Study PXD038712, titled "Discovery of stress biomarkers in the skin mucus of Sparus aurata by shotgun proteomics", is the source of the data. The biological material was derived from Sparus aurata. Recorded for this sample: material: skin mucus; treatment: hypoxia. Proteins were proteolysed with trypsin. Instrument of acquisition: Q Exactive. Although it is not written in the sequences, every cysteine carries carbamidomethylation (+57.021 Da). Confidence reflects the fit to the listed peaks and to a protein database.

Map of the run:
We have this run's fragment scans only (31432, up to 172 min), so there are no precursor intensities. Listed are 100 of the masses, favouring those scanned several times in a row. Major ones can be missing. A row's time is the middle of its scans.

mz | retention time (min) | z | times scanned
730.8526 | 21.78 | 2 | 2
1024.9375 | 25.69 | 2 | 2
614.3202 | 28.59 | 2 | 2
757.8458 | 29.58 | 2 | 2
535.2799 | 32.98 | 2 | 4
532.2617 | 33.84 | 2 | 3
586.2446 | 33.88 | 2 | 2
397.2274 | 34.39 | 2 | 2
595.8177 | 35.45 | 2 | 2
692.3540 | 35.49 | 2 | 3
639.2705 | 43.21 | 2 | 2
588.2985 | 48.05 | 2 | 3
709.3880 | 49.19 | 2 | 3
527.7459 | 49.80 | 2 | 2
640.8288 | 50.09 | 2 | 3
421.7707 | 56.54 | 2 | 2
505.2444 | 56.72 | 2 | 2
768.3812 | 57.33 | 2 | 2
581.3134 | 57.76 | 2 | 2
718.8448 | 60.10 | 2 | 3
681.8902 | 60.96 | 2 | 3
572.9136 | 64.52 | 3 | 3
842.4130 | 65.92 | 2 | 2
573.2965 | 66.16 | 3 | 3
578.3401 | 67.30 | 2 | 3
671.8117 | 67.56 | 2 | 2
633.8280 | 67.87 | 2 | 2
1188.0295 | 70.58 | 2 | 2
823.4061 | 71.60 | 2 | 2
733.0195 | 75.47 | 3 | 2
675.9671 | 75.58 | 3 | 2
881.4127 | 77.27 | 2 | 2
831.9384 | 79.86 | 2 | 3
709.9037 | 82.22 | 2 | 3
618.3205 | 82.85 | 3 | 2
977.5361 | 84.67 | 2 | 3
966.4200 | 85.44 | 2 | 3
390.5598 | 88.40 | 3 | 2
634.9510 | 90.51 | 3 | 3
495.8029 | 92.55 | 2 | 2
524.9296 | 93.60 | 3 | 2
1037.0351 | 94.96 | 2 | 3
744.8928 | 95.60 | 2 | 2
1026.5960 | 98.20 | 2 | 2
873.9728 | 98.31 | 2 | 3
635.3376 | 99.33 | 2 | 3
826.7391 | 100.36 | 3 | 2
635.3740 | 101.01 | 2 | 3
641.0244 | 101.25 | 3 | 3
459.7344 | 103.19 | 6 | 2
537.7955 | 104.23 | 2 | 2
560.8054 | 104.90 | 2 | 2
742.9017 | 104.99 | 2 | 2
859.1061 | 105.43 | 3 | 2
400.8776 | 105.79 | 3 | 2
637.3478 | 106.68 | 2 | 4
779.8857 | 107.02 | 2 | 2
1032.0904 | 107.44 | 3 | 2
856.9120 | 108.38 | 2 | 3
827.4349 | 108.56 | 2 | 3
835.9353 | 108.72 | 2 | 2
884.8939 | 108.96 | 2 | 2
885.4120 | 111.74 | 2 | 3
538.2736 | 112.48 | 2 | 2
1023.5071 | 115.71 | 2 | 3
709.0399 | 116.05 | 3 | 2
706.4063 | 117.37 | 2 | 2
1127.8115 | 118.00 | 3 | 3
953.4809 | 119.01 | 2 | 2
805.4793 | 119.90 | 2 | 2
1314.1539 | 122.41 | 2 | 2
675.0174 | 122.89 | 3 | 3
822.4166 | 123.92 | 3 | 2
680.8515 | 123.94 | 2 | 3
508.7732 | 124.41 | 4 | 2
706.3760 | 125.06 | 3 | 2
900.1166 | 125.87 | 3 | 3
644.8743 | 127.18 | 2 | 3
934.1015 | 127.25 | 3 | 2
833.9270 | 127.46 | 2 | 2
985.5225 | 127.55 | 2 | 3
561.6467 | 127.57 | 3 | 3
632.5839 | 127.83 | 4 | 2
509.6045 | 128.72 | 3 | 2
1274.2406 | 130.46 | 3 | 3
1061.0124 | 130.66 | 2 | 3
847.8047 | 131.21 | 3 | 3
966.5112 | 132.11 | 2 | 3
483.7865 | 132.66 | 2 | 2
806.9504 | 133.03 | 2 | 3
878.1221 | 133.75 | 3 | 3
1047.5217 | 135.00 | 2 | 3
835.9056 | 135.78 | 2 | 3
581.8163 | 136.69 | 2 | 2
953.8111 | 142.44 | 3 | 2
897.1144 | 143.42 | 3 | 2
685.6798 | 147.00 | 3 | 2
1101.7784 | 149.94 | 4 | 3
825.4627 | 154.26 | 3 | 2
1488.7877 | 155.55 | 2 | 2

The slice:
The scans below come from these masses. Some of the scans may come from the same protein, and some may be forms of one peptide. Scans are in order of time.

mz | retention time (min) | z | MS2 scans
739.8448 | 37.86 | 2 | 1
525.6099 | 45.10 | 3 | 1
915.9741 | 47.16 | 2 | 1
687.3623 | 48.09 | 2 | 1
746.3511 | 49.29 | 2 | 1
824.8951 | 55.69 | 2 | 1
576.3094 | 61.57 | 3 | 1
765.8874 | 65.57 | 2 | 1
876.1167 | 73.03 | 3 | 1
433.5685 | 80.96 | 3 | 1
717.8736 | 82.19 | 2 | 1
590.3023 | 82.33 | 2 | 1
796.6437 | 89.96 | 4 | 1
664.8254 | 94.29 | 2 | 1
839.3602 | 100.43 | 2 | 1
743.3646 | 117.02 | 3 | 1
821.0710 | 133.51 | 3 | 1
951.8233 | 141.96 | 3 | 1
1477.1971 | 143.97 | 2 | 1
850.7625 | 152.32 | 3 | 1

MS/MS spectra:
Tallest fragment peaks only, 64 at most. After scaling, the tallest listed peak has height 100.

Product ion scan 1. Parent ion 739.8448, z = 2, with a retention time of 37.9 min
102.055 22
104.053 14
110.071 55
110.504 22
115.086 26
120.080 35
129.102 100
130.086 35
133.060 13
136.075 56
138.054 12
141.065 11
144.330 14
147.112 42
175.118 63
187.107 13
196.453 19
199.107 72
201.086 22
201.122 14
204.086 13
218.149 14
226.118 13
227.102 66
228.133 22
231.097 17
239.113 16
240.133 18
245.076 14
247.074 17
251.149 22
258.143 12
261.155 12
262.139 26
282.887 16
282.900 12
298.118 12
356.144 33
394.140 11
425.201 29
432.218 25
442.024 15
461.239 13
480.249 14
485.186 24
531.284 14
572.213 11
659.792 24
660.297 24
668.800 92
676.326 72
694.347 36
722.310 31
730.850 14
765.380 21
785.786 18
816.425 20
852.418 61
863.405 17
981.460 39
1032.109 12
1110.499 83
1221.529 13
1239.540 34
Ranked matches: {"AAPEEESAYVAGER": 0.99}
Peaks accounted for:
102.055 22 immonium E
104.053 14 ?
110.071 55 ?
110.504 22 ?
115.086 26 a2
120.080 35 ?
129.102 100 ?
130.086 35 ?
133.060 13 ?
136.075 56 immonium Y
138.054 12 ?
141.065 11 ?
144.330 14 ?
147.112 42 ?
175.118 63 y1
187.107 13 ?
196.453 19 ?
199.107 72 ?
201.086 22 ?
201.122 14 ?
204.086 13 ?
218.149 14 ?
226.118 13 ?
227.102 66 ?
228.133 22 int(VAG)
231.097 17 ?
239.113 16 ?
240.133 18 b3
245.076 14 ?
247.074 17 ?
251.149 22 ?
258.143 12 ?
261.155 12 ?
262.139 26 ?
282.887 16 ?
282.900 12 ?
298.118 12 ?
356.144 33 int(PEE)
394.140 11 ?
425.201 29 ?
432.218 25 y4
442.024 15 ?
461.239 13 ?
480.249 14 ?
485.186 24 int(PEEE)
531.284 14 y5
572.213 11 int(PEEES)
659.792 24 y12-H2O++
660.297 24 y12-H2O++ isotope
668.800 92 y12++
676.326 72 ?
694.347 36 y6
722.310 31 ?
730.850 14 ?
765.380 21 y7
785.786 18 ?
816.425 20 ?
852.418 61 y8
863.405 17 ?
981.460 39 y9
1032.109 12 ?
1110.499 83 y10
1221.529 13 y11-H2O
1239.540 34 y11

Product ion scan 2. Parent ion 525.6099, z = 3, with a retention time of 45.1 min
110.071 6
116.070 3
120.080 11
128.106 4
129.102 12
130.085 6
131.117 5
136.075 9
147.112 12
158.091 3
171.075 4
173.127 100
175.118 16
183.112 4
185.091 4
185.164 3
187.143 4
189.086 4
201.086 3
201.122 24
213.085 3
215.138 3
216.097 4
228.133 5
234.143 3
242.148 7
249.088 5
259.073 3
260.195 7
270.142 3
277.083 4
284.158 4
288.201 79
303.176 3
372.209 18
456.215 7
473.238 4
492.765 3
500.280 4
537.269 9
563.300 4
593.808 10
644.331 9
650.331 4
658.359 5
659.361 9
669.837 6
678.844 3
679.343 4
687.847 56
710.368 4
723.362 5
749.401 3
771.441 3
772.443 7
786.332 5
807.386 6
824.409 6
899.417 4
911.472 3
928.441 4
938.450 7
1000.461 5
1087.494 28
Ranked matches: {"SLSTLQSDSRPDLR": 0.99}
Peaks accounted for:
110.071 6 ?
116.070 3 ?
120.080 11 ?
128.106 4 ?
129.102 12 ?
130.085 6 ?
131.117 5 ?
136.075 9 ?
147.112 12 ?
158.091 3 y1-NH3
171.075 4 int(ST-H2O)
173.127 100 a2
175.118 16 y1
183.112 4 b2-H2O
185.091 4 int(PD-CO)
185.164 3 ?
187.143 4 int(TL-CO)
189.086 4 int(ST)
201.086 3 ?
201.122 24 b2
213.085 3 int(PD)
215.138 3 int(TL)
216.097 4 int(QS)
228.133 5 ?
234.143 3 ?
242.148 7 int(LQ)
249.088 5 ?
259.073 3 ?
260.195 7 ?
270.142 3 b3-H2O
277.083 4 ?
284.158 4 ?
288.201 79 y2
303.176 3 ?
372.209 18 y6++
456.215 7 int(DSRP)
473.238 4 y8++
492.765 3 ?
500.280 4 y4
537.269 9 y9++
563.300 4 ?
593.808 10 y10++
644.331 9 y11++
650.331 4 ?
658.359 5 ?
659.361 9 ?
669.837 6 ?
678.844 3 y12-H2O++
679.343 4 y12-H2O++ isotope
687.847 56 y12++
710.368 4 ?
723.362 5 ?
749.401 3 ?
771.441 3 ?
772.443 7 ?
786.332 5 ?
807.386 6 ?
824.409 6 ?
899.417 4 ?
911.472 3 ?
928.441 4 y8-NH3
938.450 7 ?
1000.461 5 ?
1087.494 28 ?

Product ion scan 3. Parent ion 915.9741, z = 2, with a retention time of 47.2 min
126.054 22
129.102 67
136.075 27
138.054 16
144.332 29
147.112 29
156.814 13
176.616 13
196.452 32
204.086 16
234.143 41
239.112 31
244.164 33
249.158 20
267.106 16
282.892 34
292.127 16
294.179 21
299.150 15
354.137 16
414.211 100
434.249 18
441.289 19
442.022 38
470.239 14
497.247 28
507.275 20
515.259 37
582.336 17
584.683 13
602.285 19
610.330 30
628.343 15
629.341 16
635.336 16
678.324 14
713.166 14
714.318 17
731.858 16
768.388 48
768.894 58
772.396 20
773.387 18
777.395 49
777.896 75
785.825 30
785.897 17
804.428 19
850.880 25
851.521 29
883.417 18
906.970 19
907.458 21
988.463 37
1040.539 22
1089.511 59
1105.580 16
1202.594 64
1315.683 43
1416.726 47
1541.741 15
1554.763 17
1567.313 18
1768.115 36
Ranked matches: {"YIHTLLTSEHQSSVSK at M+1": 0.99}
Peaks accounted for:
126.054 22 ?
129.102 67 y1-H2O
136.075 27 immonium Y
138.054 16 ?
144.332 29 ?
147.112 29 y1
156.814 13 ?
176.616 13 ?
196.452 32 ?
204.086 16 ?
234.143 41 y2
239.112 31 int(HT)
244.164 33 ?
249.158 20 a2
267.106 16 int(EH)
282.892 34 ?
292.127 16 ?
294.179 21 ?
299.150 15 ?
354.137 16 int(SEH)
414.211 100 b3
434.249 18 ?
441.289 19 ?
442.022 38 ?
470.239 14 ?
497.247 28 b4-H2O
507.275 20 y5
515.259 37 b4
582.336 17 ?
584.683 13 ?
602.285 19 ?
610.330 30 b5-H2O
628.343 15 b5
629.341 16 b5 isotope
635.336 16 y6
678.324 14 ?
713.166 14 ?
714.318 17 ?
731.858 16 ?
768.388 48 y14-H2O++
768.894 58 y14-H2O++ isotope
772.396 20 y7
773.387 18 ?
777.395 49 y14++
777.896 75 y14++ isotope
785.825 30 ?
785.897 17 ?
804.428 19 ?
850.880 25 ?
851.521 29 ?
883.417 18 y8-H2O
906.970 19 ?
907.458 21 ?
988.463 37 y9
1040.539 22 b9-H2O
1089.511 59 y10
1105.580 16 ?
1202.594 64 y11
1315.683 43 y12
1416.726 47 y13
1541.741 15 ?
1554.763 17 ?
1567.313 18 ?
1768.115 36 ?

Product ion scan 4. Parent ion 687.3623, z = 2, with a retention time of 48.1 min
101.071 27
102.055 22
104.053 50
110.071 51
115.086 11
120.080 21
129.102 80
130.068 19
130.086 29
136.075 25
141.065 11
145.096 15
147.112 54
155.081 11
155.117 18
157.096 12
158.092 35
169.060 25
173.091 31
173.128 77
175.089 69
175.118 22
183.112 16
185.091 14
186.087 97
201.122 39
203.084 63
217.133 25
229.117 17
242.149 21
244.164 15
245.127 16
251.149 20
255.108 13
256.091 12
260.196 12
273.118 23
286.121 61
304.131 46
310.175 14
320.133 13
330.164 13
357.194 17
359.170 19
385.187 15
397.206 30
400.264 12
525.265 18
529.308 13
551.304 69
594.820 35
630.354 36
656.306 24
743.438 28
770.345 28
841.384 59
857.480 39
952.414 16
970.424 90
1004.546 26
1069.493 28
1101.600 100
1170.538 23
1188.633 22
Ranked matches: {"NASPFNLTERPK": 0.99}
Peaks accounted for:
101.071 27 ?
102.055 22 immonium E
104.053 50 ?
110.071 51 ?
115.086 11 ?
120.080 21 immonium F
129.102 80 y1-H2O
130.068 19 ?
130.086 29 y1-NH3
136.075 25 ?
141.065 11 ?
145.096 15 ?
147.112 54 y1
155.081 11 ?
155.117 18 ?
157.096 12 ?
158.092 35 a2
169.060 25 b2-NH3
173.091 31 ?
173.128 77 ?
175.089 69 ?
175.118 22 ?
183.112 16 ?
185.091 14 ?
186.087 97 b2
201.122 39 ?
203.084 63 ?
217.133 25 ?
229.117 17 ?
242.149 21 ?
244.164 15 y2
245.127 16 ?
251.149 20 ?
255.108 13 b3-H2O
256.091 12 b3-NH3
260.196 12 ?
273.118 23 b3
286.121 61 ?
304.131 46 ?
310.175 14 ?
320.133 13 ?
330.164 13 ?
357.194 17 ?
359.170 19 int(PFN)
385.187 15 ?
397.206 30 ?
400.264 12 y3
525.265 18 ?
529.308 13 y4
551.304 69 y9++
594.820 35 y10++
630.354 36 y5
656.306 24 ?
743.438 28 y6
770.345 28 ?
841.384 59 ?
857.480 39 y7
952.414 16 ?
970.424 90 ?
1004.546 26 y8
1069.493 28 ?
1101.600 100 y9
1170.538 23 ?
1188.633 22 y10

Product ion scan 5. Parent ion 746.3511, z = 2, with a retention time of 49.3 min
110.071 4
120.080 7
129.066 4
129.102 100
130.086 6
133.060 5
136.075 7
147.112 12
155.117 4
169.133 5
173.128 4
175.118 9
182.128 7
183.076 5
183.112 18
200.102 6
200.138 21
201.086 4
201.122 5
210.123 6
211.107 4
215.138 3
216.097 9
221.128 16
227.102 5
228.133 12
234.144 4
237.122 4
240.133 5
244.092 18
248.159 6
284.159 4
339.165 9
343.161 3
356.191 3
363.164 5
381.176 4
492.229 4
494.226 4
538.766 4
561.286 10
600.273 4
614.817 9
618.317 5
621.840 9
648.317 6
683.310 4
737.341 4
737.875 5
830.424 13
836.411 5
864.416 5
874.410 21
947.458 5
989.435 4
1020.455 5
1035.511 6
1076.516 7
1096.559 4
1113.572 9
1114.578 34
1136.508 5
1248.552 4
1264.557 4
Ranked matches: {"QVQFDPESPETSK": 0.99}
Peaks accounted for:
110.071 4 ?
120.080 7 immonium F
129.066 4 ?
129.102 100 y1-H2O
130.086 6 y1-NH3
133.060 5 ?
136.075 7 ?
147.112 12 y1
155.117 4 ?
169.133 5 ?
173.128 4 ?
175.118 9 ?
182.128 7 ?
183.076 5 ?
183.112 18 ?
200.102 6 ?
200.138 21 a2
201.086 4 ?
201.122 5 ?
210.123 6 b2-H2O
211.107 4 b2-NH3
215.138 3 ?
216.097 9 ?
221.128 16 ?
227.102 5 ?
228.133 12 b2
234.144 4 y2
237.122 4 ?
240.133 5 ?
244.092 18 ?
248.159 6 ?
284.159 4 ?
339.165 9 b3-NH3
343.161 3 ?
356.191 3 b3
363.164 5 ?
381.176 4 ?
492.229 4 ?
494.226 4 ?
538.766 4 ?
561.286 10 y5
600.273 4 b5-H2O
614.817 9 ?
618.317 5 ?
621.840 9 ?
648.317 6 y6
683.310 4 ?
737.341 4 parent-H2O++
737.875 5 ?
830.424 13 ?
836.411 5 ?
864.416 5 ?
874.410 21 y8
947.458 5 ?
989.435 4 y9
1020.455 5 ?
1035.511 6 ?
1076.516 7 ?
1096.559 4 ?
1113.572 9 ?
1114.578 34 ?
1136.508 5 y10
1248.552 4 ?
1264.557 4 y11

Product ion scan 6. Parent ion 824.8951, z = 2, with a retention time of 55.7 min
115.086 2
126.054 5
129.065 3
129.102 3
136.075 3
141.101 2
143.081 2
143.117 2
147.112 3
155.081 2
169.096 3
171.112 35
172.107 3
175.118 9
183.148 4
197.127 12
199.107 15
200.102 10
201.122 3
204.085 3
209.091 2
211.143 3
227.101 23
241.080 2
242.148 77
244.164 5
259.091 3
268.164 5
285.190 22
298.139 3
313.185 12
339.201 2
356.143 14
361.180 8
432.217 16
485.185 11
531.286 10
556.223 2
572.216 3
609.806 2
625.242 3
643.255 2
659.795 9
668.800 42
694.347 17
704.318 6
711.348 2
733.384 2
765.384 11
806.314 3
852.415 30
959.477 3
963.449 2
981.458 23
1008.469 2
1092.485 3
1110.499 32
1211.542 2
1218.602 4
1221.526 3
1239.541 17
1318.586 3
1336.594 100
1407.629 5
Compared with scan 1, the neutral mass is about 170.10 Da heavier. Shared peaks include scan 1's y5, y6, y7, y8, y9, y10, y11 and y12++.
Ranked matches: {"LGAAPEEESAYVAGER": 0.99}
Peaks accounted for:
115.086 2 int(AA-CO)
126.054 5 ?
129.065 3 int(GA)
129.102 3 ?
136.075 3 immonium Y
141.101 2 int(AP-CO)
143.081 2 int(AA)
143.117 2 a2
147.112 3 ?
155.081 2 ?
169.096 3 int(AP)
171.112 35 b2
172.107 3 ?
175.118 9 y1
183.148 4 ?
197.127 12 ?
199.107 15 int(PE-CO)
200.102 10 int(GAA)
201.122 3 ?
204.085 3 ?
209.091 2 int(PE-H2O)
211.143 3 ?
227.101 23 int(PE)
241.080 2 int(EE-H2O)
242.148 77 b3
244.164 5 ?
259.091 3 int(EE)
268.164 5 ?
285.190 22 a4
298.139 3 int(APE)
313.185 12 b4
339.201 2 ?
356.143 14 int(PEE)
361.180 8 y3
432.217 16 y4
485.185 11 int(PEEE)
531.286 10 y5
556.223 2 ?
572.216 3 int(PEEES)
609.806 2 ?
625.242 3 ?
643.255 2 int(PEEESA)
659.795 9 y12-H2O++
668.800 42 y12++
694.347 17 y6
704.318 6 y13++
711.348 2 ?
733.384 2 ?
765.384 11 y7
806.314 3 ?
852.415 30 y8
959.477 3 ?
963.449 2 y9-H2O
981.458 23 y9
1008.469 2 ?
1092.485 3 y10-H2O
1110.499 32 y10
1211.542 2 ?
1218.602 4 ?
1221.526 3 y11-H2O
1239.541 17 y11
1318.586 3 y12-H2O
1336.594 100 y12
1407.629 5 y13

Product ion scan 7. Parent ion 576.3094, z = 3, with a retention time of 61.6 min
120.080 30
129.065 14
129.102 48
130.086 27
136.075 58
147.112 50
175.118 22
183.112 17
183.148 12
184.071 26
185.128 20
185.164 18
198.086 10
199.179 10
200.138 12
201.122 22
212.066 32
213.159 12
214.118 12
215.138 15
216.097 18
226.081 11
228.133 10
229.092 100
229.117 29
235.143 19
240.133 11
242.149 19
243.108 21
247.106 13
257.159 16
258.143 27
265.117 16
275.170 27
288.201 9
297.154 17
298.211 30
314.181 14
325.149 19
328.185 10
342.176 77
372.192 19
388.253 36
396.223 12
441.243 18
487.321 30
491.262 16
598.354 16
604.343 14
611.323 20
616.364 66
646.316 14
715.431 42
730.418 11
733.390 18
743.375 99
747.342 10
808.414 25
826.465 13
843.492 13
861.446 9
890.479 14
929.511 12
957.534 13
Ranked matches: {"NNLVNNTNQVEVLQK": 0.99}
Peaks accounted for:
120.080 30 ?
129.065 14 ?
129.102 48 y1-H2O
130.086 27 y1-NH3
136.075 58 ?
147.112 50 y1
175.118 22 ?
183.112 17 ?
183.148 12 ?
184.071 26 ?
185.128 20 ?
185.164 18 int(LV-CO)
198.086 10 int(NT-H2O)
199.179 10 ?
200.138 12 int(NL-CO)
201.122 22 int(VE-CO)
212.066 32 b2-NH3
213.159 12 int(LV)
214.118 12 int(VN)
215.138 15 ?
216.097 18 int(NT)
226.081 11 ?
228.133 10 int(NL)
229.092 100 b2
229.117 29 int(VE)
235.143 19 ?
240.133 11 ?
242.149 19 int(LQ)
243.108 21 int(NQ)
247.106 13 ?
257.159 16 y2-H2O
258.143 27 y2-NH3
265.117 16 ?
275.170 27 y2
288.201 9 ?
297.154 17 ?
298.211 30 ?
314.181 14 a3
325.149 19 b3-NH3
328.185 10 int(VEV)
342.176 77 b3
372.192 19 ?
388.253 36 y3
396.223 12 ?
441.243 18 b4
487.321 30 y4
491.262 16 ?
598.354 16 y5-H2O
604.343 14 ?
611.323 20 ?
616.364 66 y5
646.316 14 ?
715.431 42 y6
730.418 11 ?
733.390 18 ?
743.375 99 ?
747.342 10 ?
808.414 25 ?
826.465 13 y7-NH3
843.492 13 y7
861.446 9 ?
890.479 14 ?
929.511 12 ?
957.534 13 y8

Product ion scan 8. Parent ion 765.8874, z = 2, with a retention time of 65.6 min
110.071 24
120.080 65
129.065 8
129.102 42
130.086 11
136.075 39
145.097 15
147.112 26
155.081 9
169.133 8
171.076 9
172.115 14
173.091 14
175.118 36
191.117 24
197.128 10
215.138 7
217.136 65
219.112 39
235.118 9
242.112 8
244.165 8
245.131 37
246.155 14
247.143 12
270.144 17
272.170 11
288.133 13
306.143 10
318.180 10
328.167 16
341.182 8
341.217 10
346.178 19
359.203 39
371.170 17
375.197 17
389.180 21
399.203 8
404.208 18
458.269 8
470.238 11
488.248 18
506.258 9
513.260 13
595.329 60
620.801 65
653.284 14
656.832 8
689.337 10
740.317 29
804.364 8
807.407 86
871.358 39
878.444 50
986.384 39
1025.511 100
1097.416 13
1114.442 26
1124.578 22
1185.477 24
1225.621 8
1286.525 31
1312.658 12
Ranked matches: {"FASTVFAPDHVPSR": 0.99}
Peaks accounted for:
110.071 24 immonium H
120.080 65 immonium F
129.065 8 ?
129.102 42 ?
130.086 11 ?
136.075 39 ?
145.097 15 ?
147.112 26 ?
155.081 9 ?
169.133 8 int(VP-CO)
171.076 9 ?
172.115 14 ?
173.091 14 ?
175.118 36 y1
191.117 24 a2
197.128 10 int(VP)
215.138 7 ?
217.136 65 ?
219.112 39 b2
235.118 9 ?
242.112 8 ?
244.165 8 ?
245.131 37 ?
246.155 14 ?
247.143 12 int(VF)
270.144 17 ?
272.170 11 ?
288.133 13 b3-H2O
306.143 10 b3
318.180 10 int(VFA)
328.167 16 ?
341.182 8 ?
341.217 10 ?
346.178 19 ?
359.203 39 y3
371.170 17 ?
375.197 17 ?
389.180 21 b4-H2O
399.203 8 ?
404.208 18 y7++
458.269 8 y4
470.238 11 ?
488.248 18 b5-H2O
506.258 9 b5
513.260 13 y9++
595.329 60 y5
620.801 65 ?
653.284 14 ?
656.832 8 y12++
689.337 10 ?
740.317 29 ?
804.364 8 ?
807.407 86 y7
871.358 39 ?
878.444 50 y8
986.384 39 ?
1025.511 100 y9
1097.416 13 ?
1114.442 26 ?
1124.578 22 y10
1185.477 24 ?
1225.621 8 y11
1286.525 31 ?
1312.658 12 y12
Apparently also in the isolation window: MLTAQDMSYDEAR (2+, m/z 765.83): b2 245.131, y2 246.155, b3 346.178, y3 375.197, y5 653.284, y6 740.317, y7 871.358, y8 986.384, y9 1114.442, y10 1185.477, y11 1286.525

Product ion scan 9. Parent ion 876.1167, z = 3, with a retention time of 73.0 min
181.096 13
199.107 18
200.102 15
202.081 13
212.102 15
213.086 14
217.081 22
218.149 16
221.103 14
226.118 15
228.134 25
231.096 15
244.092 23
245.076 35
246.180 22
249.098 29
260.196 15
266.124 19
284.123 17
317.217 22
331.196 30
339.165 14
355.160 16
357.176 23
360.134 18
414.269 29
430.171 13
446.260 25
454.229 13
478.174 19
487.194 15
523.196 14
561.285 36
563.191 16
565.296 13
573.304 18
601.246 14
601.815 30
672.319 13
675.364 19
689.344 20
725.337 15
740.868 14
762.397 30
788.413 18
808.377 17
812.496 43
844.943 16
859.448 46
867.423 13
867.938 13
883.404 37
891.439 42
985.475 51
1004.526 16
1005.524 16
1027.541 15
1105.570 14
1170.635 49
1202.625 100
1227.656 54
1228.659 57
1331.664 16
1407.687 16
Ranked matches: {"QHTVTFKPDAAVEPTIESSSSPVAK": 0.90}
Peaks accounted for:
181.096 13 ?
199.107 18 ?
200.102 15 ?
202.081 13 ?
212.102 15 ?
213.086 14 ?
217.081 22 ?
218.149 16 y2
221.103 14 ?
226.118 15 ?
228.134 25 ?
231.096 15 ?
244.092 23 ?
245.076 35 ?
246.180 22 ?
249.098 29 b2-NH3
260.196 15 ?
266.124 19 b2
284.123 17 int(PDA)
317.217 22 y3
331.196 30 ?
339.165 14 ?
355.160 16 int(PDAA)
357.176 23 int(DAAV)
360.134 18 ?
414.269 29 y4
430.171 13 ?
446.260 25 ?
454.229 13 int(PDAAV)
478.174 19 ?
487.194 15 ?
523.196 14 ?
561.285 36 ?
563.191 16 ?
565.296 13 ?
573.304 18 ?
601.246 14 ?
601.815 30 y12++
672.319 13 ?
675.364 19 y7
689.344 20 ?
725.337 15 ?
740.868 14 ?
762.397 30 y8
788.413 18 ?
808.377 17 ?
812.496 43 ?
844.943 16 ?
859.448 46 b16-H2O++
867.423 13 ?
867.938 13 ?
883.404 37 ?
891.439 42 y9
985.475 51 ?
1004.526 16 y10
1005.524 16 y10 isotope
1027.541 15 ?
1105.570 14 y11
1170.635 49 ?
1202.625 100 y12
1227.656 54 ?
1228.659 57 ?
1331.664 16 y13
1407.687 16 b13-NH3

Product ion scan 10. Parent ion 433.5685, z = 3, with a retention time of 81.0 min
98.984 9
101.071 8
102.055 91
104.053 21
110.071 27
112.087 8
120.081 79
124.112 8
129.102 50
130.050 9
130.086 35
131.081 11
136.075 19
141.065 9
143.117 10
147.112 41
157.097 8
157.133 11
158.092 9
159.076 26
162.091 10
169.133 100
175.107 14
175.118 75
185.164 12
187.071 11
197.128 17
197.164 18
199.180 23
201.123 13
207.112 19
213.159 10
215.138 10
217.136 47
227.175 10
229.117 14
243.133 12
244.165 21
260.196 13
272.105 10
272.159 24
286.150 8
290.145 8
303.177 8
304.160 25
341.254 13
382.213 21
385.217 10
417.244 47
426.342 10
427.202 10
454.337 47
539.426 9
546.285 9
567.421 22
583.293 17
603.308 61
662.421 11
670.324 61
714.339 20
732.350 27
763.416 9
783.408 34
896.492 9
Ranked matches: {"LMSALLSGVHDR": 0.99}
Peaks accounted for:
98.984 9 ?
101.071 8 ?
102.055 91 ?
104.053 21 immonium M
110.071 27 immonium H
112.087 8 immonium R-NH3
120.081 79 ?
124.112 8 ?
129.102 50 ?
130.050 9 ?
130.086 35 ?
131.081 11 ?
136.075 19 ?
141.065 9 ?
143.117 10 ?
147.112 41 ?
157.097 8 ?
157.133 11 ?
158.092 9 y1-NH3
159.076 26 ?
162.091 10 ?
169.133 100 ?
175.107 14 ?
175.118 75 y1
185.164 12 ?
187.071 11 ?
197.128 17 ?
197.164 18 ?
199.180 23 ?
201.123 13 ?
207.112 19 ?
213.159 10 ?
215.138 10 ?
217.136 47 a2
227.175 10 ?
229.117 14 ?
243.133 12 ?
244.165 21 ?
260.196 13 ?
272.105 10 ?
272.159 24 int(SAL)
286.150 8 ?
290.145 8 y2
303.177 8 ?
304.160 25 ?
341.254 13 ?
382.213 21 ?
385.217 10 ?
417.244 47 ?
426.342 10 ?
427.202 10 y3
454.337 47 ?
539.426 9 ?
546.285 9 ?
567.421 22 ?
583.293 17 y5
603.308 61 ?
662.421 11 ?
670.324 61 y6
714.339 20 ?
732.350 27 ?
763.416 9 ?
783.408 34 y7
896.492 9 y8
Apparently also in the isolation window: KLVILEGELER (3+, m/z 433.59): y2 304.160, b3 341.254, y3 417.244, b4 454.337, y4 546.285, b5 567.421, y5 603.308, y6 732.350

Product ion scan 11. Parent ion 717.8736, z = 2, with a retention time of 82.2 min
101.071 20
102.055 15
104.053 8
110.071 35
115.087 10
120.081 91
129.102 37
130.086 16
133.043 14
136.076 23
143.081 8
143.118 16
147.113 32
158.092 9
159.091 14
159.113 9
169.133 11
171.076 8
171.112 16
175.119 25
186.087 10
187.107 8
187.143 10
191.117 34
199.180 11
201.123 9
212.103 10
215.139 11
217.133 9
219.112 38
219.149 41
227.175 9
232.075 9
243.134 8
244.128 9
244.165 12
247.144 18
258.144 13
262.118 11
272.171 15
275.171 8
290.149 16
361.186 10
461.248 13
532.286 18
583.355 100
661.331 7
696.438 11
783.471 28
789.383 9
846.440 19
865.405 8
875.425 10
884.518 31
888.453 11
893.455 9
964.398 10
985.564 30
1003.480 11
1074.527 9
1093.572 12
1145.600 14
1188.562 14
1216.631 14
Ranked matches: {"AFACTTSIPLTPR": 0.99}
Peaks accounted for:
101.071 20 ?
102.055 15 ?
104.053 8 ?
110.071 35 ?
115.087 10 ?
120.081 91 immonium F
129.102 37 ?
130.086 16 ?
133.043 14 immonium C(cam)
136.076 23 ?
143.081 8 ?
143.118 16 ?
147.113 32 ?
158.092 9 y1-NH3
159.091 14 ?
159.113 9 ?
169.133 11 ?
171.076 8 ?
171.112 16 ?
175.119 25 y1
186.087 10 ?
187.107 8 ?
187.143 10 int(LT-CO)
191.117 34 a2
199.180 11 ?
201.123 9 int(SI)
212.103 10 ?
215.139 11 int(LT)
217.133 9 ?
219.112 38 b2
219.149 41 ?
227.175 9 ?
232.075 9 int(AC)
243.134 8 ?
244.128 9 ?
244.165 12 ?
247.144 18 ?
258.144 13 ?
262.118 11 ?
272.171 15 y2
275.171 8 ?
290.149 16 b3
361.186 10 ?
461.248 13 ?
532.286 18 ?
583.355 100 y5
661.331 7 ?
696.438 11 y6
783.471 28 y7
789.383 9 ?
846.440 19 ?
865.405 8 ?
875.425 10 ?
884.518 31 y8
888.453 11 ?
893.455 9 ?
964.398 10 ?
985.564 30 y9
1003.480 11 ?
1074.527 9 ?
1093.572 12 ?
1145.600 14 y10
1188.562 14 ?
1216.631 14 y11

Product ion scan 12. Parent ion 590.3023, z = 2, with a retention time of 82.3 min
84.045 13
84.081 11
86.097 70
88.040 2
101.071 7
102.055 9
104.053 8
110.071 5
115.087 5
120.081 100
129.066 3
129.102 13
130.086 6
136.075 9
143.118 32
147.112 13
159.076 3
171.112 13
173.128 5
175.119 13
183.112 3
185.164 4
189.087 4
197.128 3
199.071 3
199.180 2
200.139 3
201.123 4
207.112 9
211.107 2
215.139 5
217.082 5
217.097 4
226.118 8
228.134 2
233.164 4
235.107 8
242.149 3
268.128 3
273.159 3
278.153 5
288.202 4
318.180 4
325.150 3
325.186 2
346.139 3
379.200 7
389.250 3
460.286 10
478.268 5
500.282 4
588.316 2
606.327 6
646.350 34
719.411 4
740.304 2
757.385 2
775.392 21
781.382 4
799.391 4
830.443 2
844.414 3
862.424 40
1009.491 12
Ranked matches: {"GLFSEGEATLR": 0.99}
Peaks accounted for:
84.045 13 immonium E-H2O
84.081 11 ?
86.097 70 immonium L/I
88.040 2 ?
101.071 7 ?
102.055 9 immonium E
104.053 8 ?
110.071 5 ?
115.087 5 ?
120.081 100 immonium F
129.066 3 ?
129.102 13 ?
130.086 6 ?
136.075 9 ?
143.118 32 a2
147.112 13 ?
159.076 3 ?
171.112 13 b2
173.128 5 ?
175.119 13 y1
183.112 3 ?
185.164 4 ?
189.087 4 int(SE-CO)
197.128 3 int(TL-H2O)
199.071 3 int(SE-H2O)
199.180 2 ?
200.139 3 ?
201.123 4 ?
207.112 9 int(FS-CO)
211.107 2 ?
215.139 5 int(TL)
217.082 5 int(SE)
217.097 4 int(FS-H2O)
226.118 8 ?
228.134 2 ?
233.164 4 ?
235.107 8 int(FS)
242.149 3 ?
268.128 3 ?
273.159 3 ?
278.153 5 ?
288.202 4 y2
318.180 4 b3
325.150 3 ?
325.186 2 ?
346.139 3 ?
379.200 7 ?
389.250 3 y3
460.286 10 y4
478.268 5 ?
500.282 4 ?
588.316 2 ?
606.327 6 ?
646.350 34 y6
719.411 4 ?
740.304 2 ?
757.385 2 y7-H2O
775.392 21 y7
781.382 4 ?
799.391 4 ?
830.443 2 ?
844.414 3 y8-H2O
862.424 40 y8
1009.491 12 y9

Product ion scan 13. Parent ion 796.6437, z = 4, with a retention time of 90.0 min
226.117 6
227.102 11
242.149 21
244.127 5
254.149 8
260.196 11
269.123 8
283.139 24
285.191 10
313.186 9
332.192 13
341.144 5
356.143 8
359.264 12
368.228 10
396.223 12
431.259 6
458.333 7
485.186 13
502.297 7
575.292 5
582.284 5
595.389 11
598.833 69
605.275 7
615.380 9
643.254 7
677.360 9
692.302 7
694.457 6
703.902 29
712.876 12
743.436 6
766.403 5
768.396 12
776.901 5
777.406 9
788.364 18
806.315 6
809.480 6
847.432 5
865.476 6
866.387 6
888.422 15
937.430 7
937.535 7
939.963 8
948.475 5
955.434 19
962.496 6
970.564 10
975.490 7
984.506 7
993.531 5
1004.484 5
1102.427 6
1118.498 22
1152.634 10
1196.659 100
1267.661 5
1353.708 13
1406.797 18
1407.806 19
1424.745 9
Ranked matches: {"LGAAPEEESAYVAGERQ(+0.98)ASNSQQDVHVVLK": 0.80, "LGAAPEEESAYVAGERQASNSQQDVHVVLK at M+1": 0.05, "anything else": 0.15}
Peaks accounted for (first sequence):
226.117 6 ?
227.102 11 ?
242.149 21 b3
244.127 5 ?
254.149 8 ?
260.196 11 y2
269.123 8 ?
283.139 24 ?
285.191 10 a4
313.186 9 b4
332.192 13 ?
341.144 5 ?
356.143 8 int(PEE)
359.264 12 y3
368.228 10 ?
396.223 12 ?
431.259 6 ?
458.333 7 y4
485.186 13 int(PEEE)
502.297 7 ?
575.292 5 ?
582.284 5 ?
595.389 11 y5
598.833 69 ?
605.275 7 ?
615.380 9 ?
643.254 7 int(PEEESA)
677.360 9 y12++
692.302 7 ?
694.457 6 y6
703.902 29 ?
712.876 12 y13++
743.436 6 ?
766.403 5 ?
768.396 12 y14-H2O++
776.901 5 ?
777.406 9 ?
788.364 18 ?
806.315 6 ?
809.480 6 y7
847.432 5 ?
865.476 6 ?
866.387 6 b9-H2O
888.422 15 ?
937.430 7 b10-H2O
937.535 7 y8
939.963 8 y17-NH3++
948.475 5 y17++
955.434 19 b10
962.496 6 ?
970.564 10 ?
975.490 7 y18-NH3++
984.506 7 ?
993.531 5 ?
1004.484 5 ?
1102.427 6 ?
1118.498 22 b11
1152.634 10 y10
1196.659 100 ?
1267.661 5 ?
1353.708 13 y12
1406.797 18 ?
1407.806 19 ?
1424.745 9 y13

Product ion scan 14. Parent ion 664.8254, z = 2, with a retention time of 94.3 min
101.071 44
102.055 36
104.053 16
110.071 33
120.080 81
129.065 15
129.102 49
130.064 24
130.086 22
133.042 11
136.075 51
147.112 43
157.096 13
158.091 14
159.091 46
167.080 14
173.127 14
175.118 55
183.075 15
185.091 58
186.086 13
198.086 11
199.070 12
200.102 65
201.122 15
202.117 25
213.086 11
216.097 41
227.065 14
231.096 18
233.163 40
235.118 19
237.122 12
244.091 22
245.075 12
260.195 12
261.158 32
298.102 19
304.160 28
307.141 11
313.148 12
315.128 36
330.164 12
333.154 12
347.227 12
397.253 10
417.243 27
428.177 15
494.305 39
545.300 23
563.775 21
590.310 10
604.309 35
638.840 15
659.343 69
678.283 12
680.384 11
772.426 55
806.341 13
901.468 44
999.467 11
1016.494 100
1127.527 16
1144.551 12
Ranked matches: {"(+42.01)-AAQDELNQLER": 0.99}
Peaks accounted for:
101.071 44 immonium Q
102.055 36 immonium E
104.053 16 ?
110.071 33 ?
120.080 81 ?
129.065 15 ?
129.102 49 ?
130.064 24 ?
130.086 22 ?
133.042 11 ?
136.075 51 ?
147.112 43 ?
157.096 13 a2
158.091 14 y1-NH3
159.091 46 ?
167.080 14 b2-H2O
173.127 14 ?
175.118 55 y1
183.075 15 ?
185.091 58 b2
186.086 13 ?
198.086 11 ?
199.070 12 ?
200.102 65 ?
201.122 15 ?
202.117 25 ?
213.086 11 ?
216.097 41 ?
227.065 14 ?
231.096 18 ?
233.163 40 ?
235.118 19 ?
237.122 12 ?
244.091 22 ?
245.075 12 ?
260.195 12 ?
261.158 32 ?
298.102 19 ?
304.160 28 y2
307.141 11 ?
313.148 12 b3
315.128 36 int(AQD)
330.164 12 ?
333.154 12 ?
347.227 12 ?
397.253 10 ?
417.243 27 y3
428.177 15 b4
494.305 39 ?
545.300 23 y4
563.775 21 y9-H2O++
590.310 10 ?
604.309 35 ?
638.840 15 ?
659.343 69 y5
678.283 12 ?
680.384 11 ?
772.426 55 y6
806.341 13 ?
901.468 44 y7
999.467 11 y8-NH3
1016.494 100 y8
1127.527 16 y9-NH3
1144.551 12 y9

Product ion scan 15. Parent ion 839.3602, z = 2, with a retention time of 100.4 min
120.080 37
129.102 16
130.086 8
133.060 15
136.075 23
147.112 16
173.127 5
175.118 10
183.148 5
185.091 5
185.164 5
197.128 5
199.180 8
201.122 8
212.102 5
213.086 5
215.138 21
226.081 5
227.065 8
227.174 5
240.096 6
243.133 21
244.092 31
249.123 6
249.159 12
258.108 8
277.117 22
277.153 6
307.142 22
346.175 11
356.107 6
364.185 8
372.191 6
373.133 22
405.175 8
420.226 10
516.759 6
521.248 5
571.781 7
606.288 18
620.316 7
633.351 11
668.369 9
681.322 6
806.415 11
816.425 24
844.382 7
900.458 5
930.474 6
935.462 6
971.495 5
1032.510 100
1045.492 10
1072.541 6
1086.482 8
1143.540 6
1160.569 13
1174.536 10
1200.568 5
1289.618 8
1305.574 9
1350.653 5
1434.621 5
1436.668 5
Ranked matches: {"DQEMEDNPLGELCK": 0.99}
Peaks accounted for:
120.080 37 ?
129.102 16 y1-H2O
130.086 8 y1-NH3
133.060 15 ?
136.075 23 ?
147.112 16 y1
173.127 5 ?
175.118 10 ?
183.148 5 ?
185.091 5 ?
185.164 5 ?
197.128 5 ?
199.180 8 ?
201.122 8 ?
212.102 5 ?
213.086 5 ?
215.138 21 ?
226.081 5 b2-H2O
227.065 8 b2-NH3
227.174 5 ?
240.096 6 ?
243.133 21 ?
244.092 31 b2
249.123 6 ?
249.159 12 ?
258.108 8 ?
277.117 22 ?
277.153 6 ?
307.142 22 y2
346.175 11 ?
356.107 6 b3-NH3
364.185 8 ?
372.191 6 ?
373.133 22 b3
405.175 8 ?
420.226 10 y3
516.759 6 ?
521.248 5 ?
571.781 7 ?
606.288 18 y5
620.316 7 ?
633.351 11 ?
668.369 9 ?
681.322 6 ?
806.415 11 ?
816.425 24 y7
844.382 7 ?
900.458 5 ?
930.474 6 y8
935.462 6 ?
971.495 5 ?
1032.510 100 ?
1045.492 10 y9
1072.541 6 ?
1086.482 8 ?
1143.540 6 ?
1160.569 13 ?
1174.536 10 y10
1200.568 5 ?
1289.618 8 ?
1305.574 9 y11
1350.653 5 ?
1434.621 5 y12
1436.668 5 ?
Apparently also in the isolation window: EIFEQPESVVNTMR (2+, m/z 839.91): y1 175.118, b2 243.133, y4 521.248, y5 620.316, y7 806.415, y8 935.462, y9 1032.510, y10 1160.569, y11 1289.618, y12 1436.668

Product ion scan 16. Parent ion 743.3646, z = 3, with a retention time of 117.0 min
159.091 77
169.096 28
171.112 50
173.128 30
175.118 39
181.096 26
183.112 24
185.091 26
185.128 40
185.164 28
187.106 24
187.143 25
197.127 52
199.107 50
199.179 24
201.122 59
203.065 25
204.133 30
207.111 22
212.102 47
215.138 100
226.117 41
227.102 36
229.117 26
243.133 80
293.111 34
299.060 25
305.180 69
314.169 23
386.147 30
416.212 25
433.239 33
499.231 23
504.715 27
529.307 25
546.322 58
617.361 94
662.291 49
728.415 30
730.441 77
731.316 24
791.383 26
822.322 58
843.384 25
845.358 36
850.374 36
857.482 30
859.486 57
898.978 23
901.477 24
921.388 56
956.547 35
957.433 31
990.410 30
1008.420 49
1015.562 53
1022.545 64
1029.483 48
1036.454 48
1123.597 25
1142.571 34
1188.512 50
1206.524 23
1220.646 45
Ranked matches: {"YPQCLCVSPTYELALQTGK": 0.95}
Peaks accounted for:
159.091 77 ?
169.096 28 ?
171.112 50 ?
173.128 30 ?
175.118 39 ?
181.096 26 ?
183.112 24 ?
185.091 26 ?
185.128 40 ?
185.164 28 ?
187.106 24 y2-NH3
187.143 25 ?
197.127 52 ?
199.107 50 ?
199.179 24 ?
201.122 59 ?
203.065 25 ?
204.133 30 y2
207.111 22 ?
212.102 47 ?
215.138 100 ?
226.117 41 ?
227.102 36 ?
229.117 26 ?
243.133 80 ?
293.111 34 ?
299.060 25 ?
305.180 69 y3
314.169 23 int(ELA)
386.147 30 int(PQC)
416.212 25 y4-NH3
433.239 33 y4
499.231 23 int(PQCL)
504.715 27 ?
529.307 25 ?
546.322 58 y5
617.361 94 y6
662.291 49 b5
728.415 30 ?
730.441 77 y7
731.316 24 ?
791.383 26 ?
822.322 58 b6
843.384 25 ?
845.358 36 ?
850.374 36 ?
857.482 30 ?
859.486 57 y8
898.978 23 ?
901.477 24 ?
921.388 56 b7
956.547 35 ?
957.433 31 ?
990.410 30 b8-H2O
1008.420 49 b8
1015.562 53 ?
1022.545 64 y9
1029.483 48 ?
1036.454 48 ?
1123.597 25 y10
1142.571 34 ?
1188.512 50 b10-H2O
1206.524 23 b10
1220.646 45 y11

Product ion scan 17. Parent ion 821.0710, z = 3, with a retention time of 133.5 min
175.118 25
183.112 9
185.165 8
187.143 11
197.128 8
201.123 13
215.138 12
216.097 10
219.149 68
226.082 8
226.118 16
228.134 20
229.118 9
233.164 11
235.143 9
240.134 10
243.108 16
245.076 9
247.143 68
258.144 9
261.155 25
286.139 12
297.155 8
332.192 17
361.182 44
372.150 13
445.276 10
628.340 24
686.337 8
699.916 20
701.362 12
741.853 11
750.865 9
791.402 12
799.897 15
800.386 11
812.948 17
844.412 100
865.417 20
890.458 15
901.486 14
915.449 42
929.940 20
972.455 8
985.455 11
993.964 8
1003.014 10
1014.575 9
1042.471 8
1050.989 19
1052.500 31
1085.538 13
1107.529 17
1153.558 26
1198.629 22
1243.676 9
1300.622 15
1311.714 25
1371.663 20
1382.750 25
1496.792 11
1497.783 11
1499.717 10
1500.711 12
Ranked matches: {"VFLNQEMVQAFTHAPATVDGER at M+1": 0.99}
Peaks accounted for:
175.118 25 y1
183.112 9 int(TV-H2O)
185.165 8 ?
187.143 11 ?
197.128 8 ?
201.123 13 int(TV)
215.138 12 ?
216.097 10 ?
219.149 68 a2
226.082 8 ?
226.118 16 ?
228.134 20 int(LN)
229.118 9 ?
233.164 11 ?
235.143 9 ?
240.134 10 int(APA)
243.108 16 int(NQ)
245.076 9 ?
247.143 68 b2
258.144 9 ?
261.155 25 ?
286.139 12 ?
297.155 8 ?
332.192 17 ?
361.182 44 y3
372.150 13 int(NQE)
445.276 10 ?
628.340 24 ?
686.337 8 y13++
699.916 20 ?
701.362 12 ?
741.853 11 y14-NH3++
750.865 9 ?
791.402 12 ?
799.897 15 y15++
800.386 11 b14-NH3++
812.948 17 ?
844.412 100 y8
865.417 20 y16++
890.458 15 ?
901.486 14 ?
915.449 42 y9
929.940 20 y17++
972.455 8 ?
985.455 11 y18-NH3++
993.964 8 y18++
1003.014 10 ?
1014.575 9 ?
1042.471 8 y19-NH3++
1050.989 19 y19++
1052.500 31 y10
1085.538 13 ?
1107.529 17 y20++
1153.558 26 y11
1198.629 22 ?
1243.676 9 ?
1300.622 15 y12
1311.714 25 ?
1371.663 20 y13
1382.750 25 ?
1496.792 11 ?
1497.783 11 ?
1499.717 10 y14
1500.711 12 y14 isotope

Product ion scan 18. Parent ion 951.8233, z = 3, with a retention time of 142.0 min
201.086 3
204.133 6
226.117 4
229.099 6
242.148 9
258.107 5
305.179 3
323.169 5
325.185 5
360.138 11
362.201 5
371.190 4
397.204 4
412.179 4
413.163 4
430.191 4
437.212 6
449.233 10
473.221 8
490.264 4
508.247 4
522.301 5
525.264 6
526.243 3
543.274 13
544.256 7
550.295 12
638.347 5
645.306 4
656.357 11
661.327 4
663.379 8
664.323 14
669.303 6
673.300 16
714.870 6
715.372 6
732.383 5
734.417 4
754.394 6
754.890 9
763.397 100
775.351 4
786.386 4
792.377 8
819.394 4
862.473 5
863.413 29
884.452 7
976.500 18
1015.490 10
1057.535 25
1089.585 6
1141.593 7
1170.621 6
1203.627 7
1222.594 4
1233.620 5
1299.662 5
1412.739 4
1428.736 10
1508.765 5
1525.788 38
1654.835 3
Ranked matches: {"IQETALPMMLAEPPQNLIAQSQSGTGK": 0.99}
Peaks accounted for:
201.086 3 int(AE)
204.133 6 y2
226.117 4 int(PQ)
229.099 6 int(PM)
242.148 9 b2
258.107 5 int(QE)
305.179 3 y3
323.169 5 int(PPQ)
325.185 5 ?
360.138 11 int(PMM)
362.201 5 y4
371.190 4 b3
397.204 4 ?
412.179 4 ?
413.163 4 ?
430.191 4 int(QETA)
437.212 6 int(PPQN)
449.233 10 y5
473.221 8 int(LPMM)
490.264 4 ?
508.247 4 ?
522.301 5 ?
525.264 6 b5-H2O
526.243 3 b5-NH3
543.274 13 b5
544.256 7 int(PMMLA)
550.295 12 int(PPQNL)
638.347 5 b6-H2O
645.306 4 ?
656.357 11 b6
661.327 4 ?
663.379 8 int(PPQNLI)
664.323 14 y7
669.303 6 ?
673.300 16 int(PMMLAE)
714.870 6 y14++
715.372 6 y14++ isotope
732.383 5 ?
734.417 4 ?
754.394 6 y15-H2O++
754.890 9 y15-NH3++
763.397 100 y15++
775.351 4 y8-NH3
786.386 4 ?
792.377 8 y8
819.394 4 ?
862.473 5 ?
863.413 29 y9
884.452 7 b8
976.500 18 y10
1015.490 10 b9
1057.535 25 ?
1089.585 6 y11
1141.593 7 ?
1170.621 6 ?
1203.627 7 y12
1222.594 4 ?
1233.620 5 y24-NH3++
1299.662 5 ?
1412.739 4 ?
1428.736 10 y14
1508.765 5 y15-NH3
1525.788 38 y15
1654.835 3 y16

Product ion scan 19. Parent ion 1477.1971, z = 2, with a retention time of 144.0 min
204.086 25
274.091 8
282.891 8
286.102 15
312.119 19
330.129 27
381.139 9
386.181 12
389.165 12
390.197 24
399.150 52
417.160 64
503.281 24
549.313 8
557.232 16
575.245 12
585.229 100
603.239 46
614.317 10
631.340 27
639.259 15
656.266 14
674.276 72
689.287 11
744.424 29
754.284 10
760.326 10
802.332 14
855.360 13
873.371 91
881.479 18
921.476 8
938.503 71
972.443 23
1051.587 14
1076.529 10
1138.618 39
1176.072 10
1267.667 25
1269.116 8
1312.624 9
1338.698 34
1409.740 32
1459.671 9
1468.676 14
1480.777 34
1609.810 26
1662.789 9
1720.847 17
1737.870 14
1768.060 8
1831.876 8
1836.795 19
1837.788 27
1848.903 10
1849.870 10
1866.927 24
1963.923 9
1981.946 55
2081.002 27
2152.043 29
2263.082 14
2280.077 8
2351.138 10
Ranked matches: {"(+42.01)-ATDSWAQAVDEQEAAAESIGHLQLNEK": 0.99}
Peaks accounted for:
204.086 25 ?
274.091 8 ?
282.891 8 ?
286.102 15 ?
312.119 19 b3-H2O
330.129 27 b3
381.139 9 ?
386.181 12 int(WAQ)
389.165 12 a4
390.197 24 y3
399.150 52 b4-H2O
417.160 64 b4
503.281 24 y4
549.313 8 ?
557.232 16 ?
575.245 12 a5
585.229 100 b5-H2O
603.239 46 b5
614.317 10 y5-NH3
631.340 27 y5
639.259 15 ?
656.266 14 b6-H2O
674.276 72 b6
689.287 11 ?
744.424 29 y6
754.284 10 ?
760.326 10 ?
802.332 14 b7
855.360 13 b8-H2O
873.371 91 b8
881.479 18 y7
921.476 8 y8-NH3
938.503 71 y8
972.443 23 b9
1051.587 14 y9
1076.529 10 y20++
1138.618 39 y10
1176.072 10 y22++
1267.667 25 y11
1269.116 8 y23++
1312.624 9 y24++
1338.698 34 y12
1409.740 32 y13
1459.671 9 ?
1468.676 14 parent-NH3++
1480.777 34 y14
1609.810 26 y15
1662.789 9 ?
1720.847 17 y16-NH3
1737.870 14 y16
1768.060 8 ?
1831.876 8 ?
1836.795 19 ?
1837.788 27 ?
1848.903 10 y17-H2O
1849.870 10 y17-NH3
1866.927 24 y17
1963.923 9 y18-H2O
1981.946 55 y18
2081.002 27 y19
2152.043 29 y20
2263.082 14 y21-NH3
2280.077 8 ?
2351.138 10 y22

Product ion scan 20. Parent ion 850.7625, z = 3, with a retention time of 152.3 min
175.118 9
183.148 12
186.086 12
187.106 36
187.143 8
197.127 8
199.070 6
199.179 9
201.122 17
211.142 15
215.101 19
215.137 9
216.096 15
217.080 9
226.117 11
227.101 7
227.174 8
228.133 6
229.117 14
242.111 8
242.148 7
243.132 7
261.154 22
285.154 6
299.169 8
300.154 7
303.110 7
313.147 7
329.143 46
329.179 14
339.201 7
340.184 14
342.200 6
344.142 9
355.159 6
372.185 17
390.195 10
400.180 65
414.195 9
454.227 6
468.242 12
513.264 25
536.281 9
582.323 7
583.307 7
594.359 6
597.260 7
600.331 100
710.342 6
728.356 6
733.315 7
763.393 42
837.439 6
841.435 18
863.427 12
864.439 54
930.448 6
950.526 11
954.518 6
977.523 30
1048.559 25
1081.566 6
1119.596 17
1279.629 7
Ranked matches: {"DVNALSQILTDTCAALTYPLENK": 0.99}
Peaks accounted for:
175.118 9 ?
183.148 12 int(PL-CO)
186.086 12 int(NA)
187.106 36 a2
187.143 8 int(LT-CO)
197.127 8 int(LT-H2O)
199.070 6 int(TD-H2O)
199.179 9 int(IL-CO)
201.122 17 int(LS)
211.142 15 int(PL)
215.101 19 b2
215.137 9 int(LT)
216.096 15 int(SQ)
217.080 9 int(TD)
226.117 11 ?
227.101 7 ?
227.174 8 int(IL)
228.133 6 ?
229.117 14 ?
242.111 8 ?
242.148 7 int(QI)
243.132 7 int(LE)
261.154 22 y2
285.154 6 int(VNA)
299.169 8 int(NAL)
300.154 7 ?
303.110 7 int(CAA)
313.147 7 ?
329.143 46 b3
329.179 14 int(LSQ)
339.201 7 ?
340.184 14 int(PLE)
342.200 6 ?
344.142 9 ?
355.159 6 ?
372.185 17 y3-H2O
390.195 10 y3
400.180 65 b4
414.195 9 ?
454.227 6 int(PLEN)
468.242 12 ?
513.264 25 b5
536.281 9 ?
582.323 7 y5-H2O
583.307 7 y5-NH3
594.359 6 ?
597.260 7 ?
600.331 100 y5
710.342 6 b7-H2O
728.356 6 b7
733.315 7 ?
763.393 42 y6
837.439 6 ?
841.435 18 b8
863.427 12 ?
864.439 54 y7
930.448 6 ?
950.526 11 ?
954.518 6 b9
977.523 30 y8
1048.559 25 y9
1081.566 6 ?
1119.596 17 y10
1279.629 7 y11

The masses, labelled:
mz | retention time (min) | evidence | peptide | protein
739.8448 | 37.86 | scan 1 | AAPEEESAYVAGER | NSFL1C
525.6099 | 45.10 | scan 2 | SLSTLQSDSRPDLR | ECPAS
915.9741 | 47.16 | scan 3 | YIHTLLTSEHQSSVSK at M+1 | ECPAS
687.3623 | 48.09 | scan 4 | NASPFNLTERPK | ECPAS
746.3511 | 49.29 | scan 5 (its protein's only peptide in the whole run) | QVQFDPESPETSK | MAP3K2 (rests on one peptide)
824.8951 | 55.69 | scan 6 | LGAAPEEESAYVAGER | NSFL1C
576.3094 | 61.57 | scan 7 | NNLVNNTNQVEVLQK | DDX19B
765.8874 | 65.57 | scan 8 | FASTVFAPDHVPSR | ECPAS
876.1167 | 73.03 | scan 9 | QHTVTFKPDAAVEPTIESSSSPVAK | vrk3
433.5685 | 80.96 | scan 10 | LMSALLSGVHDR | ECPAS
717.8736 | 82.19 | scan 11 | AFACTTSIPLTPR | vrk3
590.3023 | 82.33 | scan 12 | GLFSEGEATLR | QARS1
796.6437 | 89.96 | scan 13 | LGAAPEEESAYVAGERQ(+0.98)ASNSQQDVHVVLK (uncertain) | NSFL1C
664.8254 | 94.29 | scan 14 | (+42.01)-AAQDELNQLER | ECPAS
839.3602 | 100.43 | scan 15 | DQEMEDNPLGELCK | plcg2
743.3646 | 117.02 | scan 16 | YPQCLCVSPTYELALQTGK | DDX19B
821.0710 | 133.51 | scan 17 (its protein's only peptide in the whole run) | VFLNQEMVQAFTHAPATVDGER at M+1 | AHSA1 (rests on one peptide)
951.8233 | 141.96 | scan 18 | IQETALPMMLAEPPQNLIAQSQSGTGK | DDX19B
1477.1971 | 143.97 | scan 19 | (+42.01)-ATDSWAQAVDEQEAAAESIGHLQLNEK | DDX19B
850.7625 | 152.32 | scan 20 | DVNALSQILTDTCAALTYPLENK | ECPAS

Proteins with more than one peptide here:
- Scans 1, 6 and 13: 3 peptides of NSFL1 cofactor p47 (NSFL1C, A0A671WXW5). These scans cover residues 158-187 of its 374 residues.
- Scans 2, 3, 4, 8, 10, 14 and 20: 7 peptides of Ecm29 proteasome adaptor and scaffold (ECPAS, A0A671YKB3). These scans cover residues 2-12, 151-162, 498-511, 624-639, 1396-1407, 1758-1780 and 1820-1833 of its 1847 residues.
- Scans 7, 16, 18 and 19: 4 peptides of RNA helicase (DDX19B, A0A671WUJ4). These scans cover residues 2-28, 79-93, 129-155 and 173-191 of its 490 residues.
- Scans 9 and 11: 2 peptides of VRK serine/threonine kinase 3 (vrk3, A0A671YKY3). These scans cover residues 77-89 and 140-164 of its 566 residues.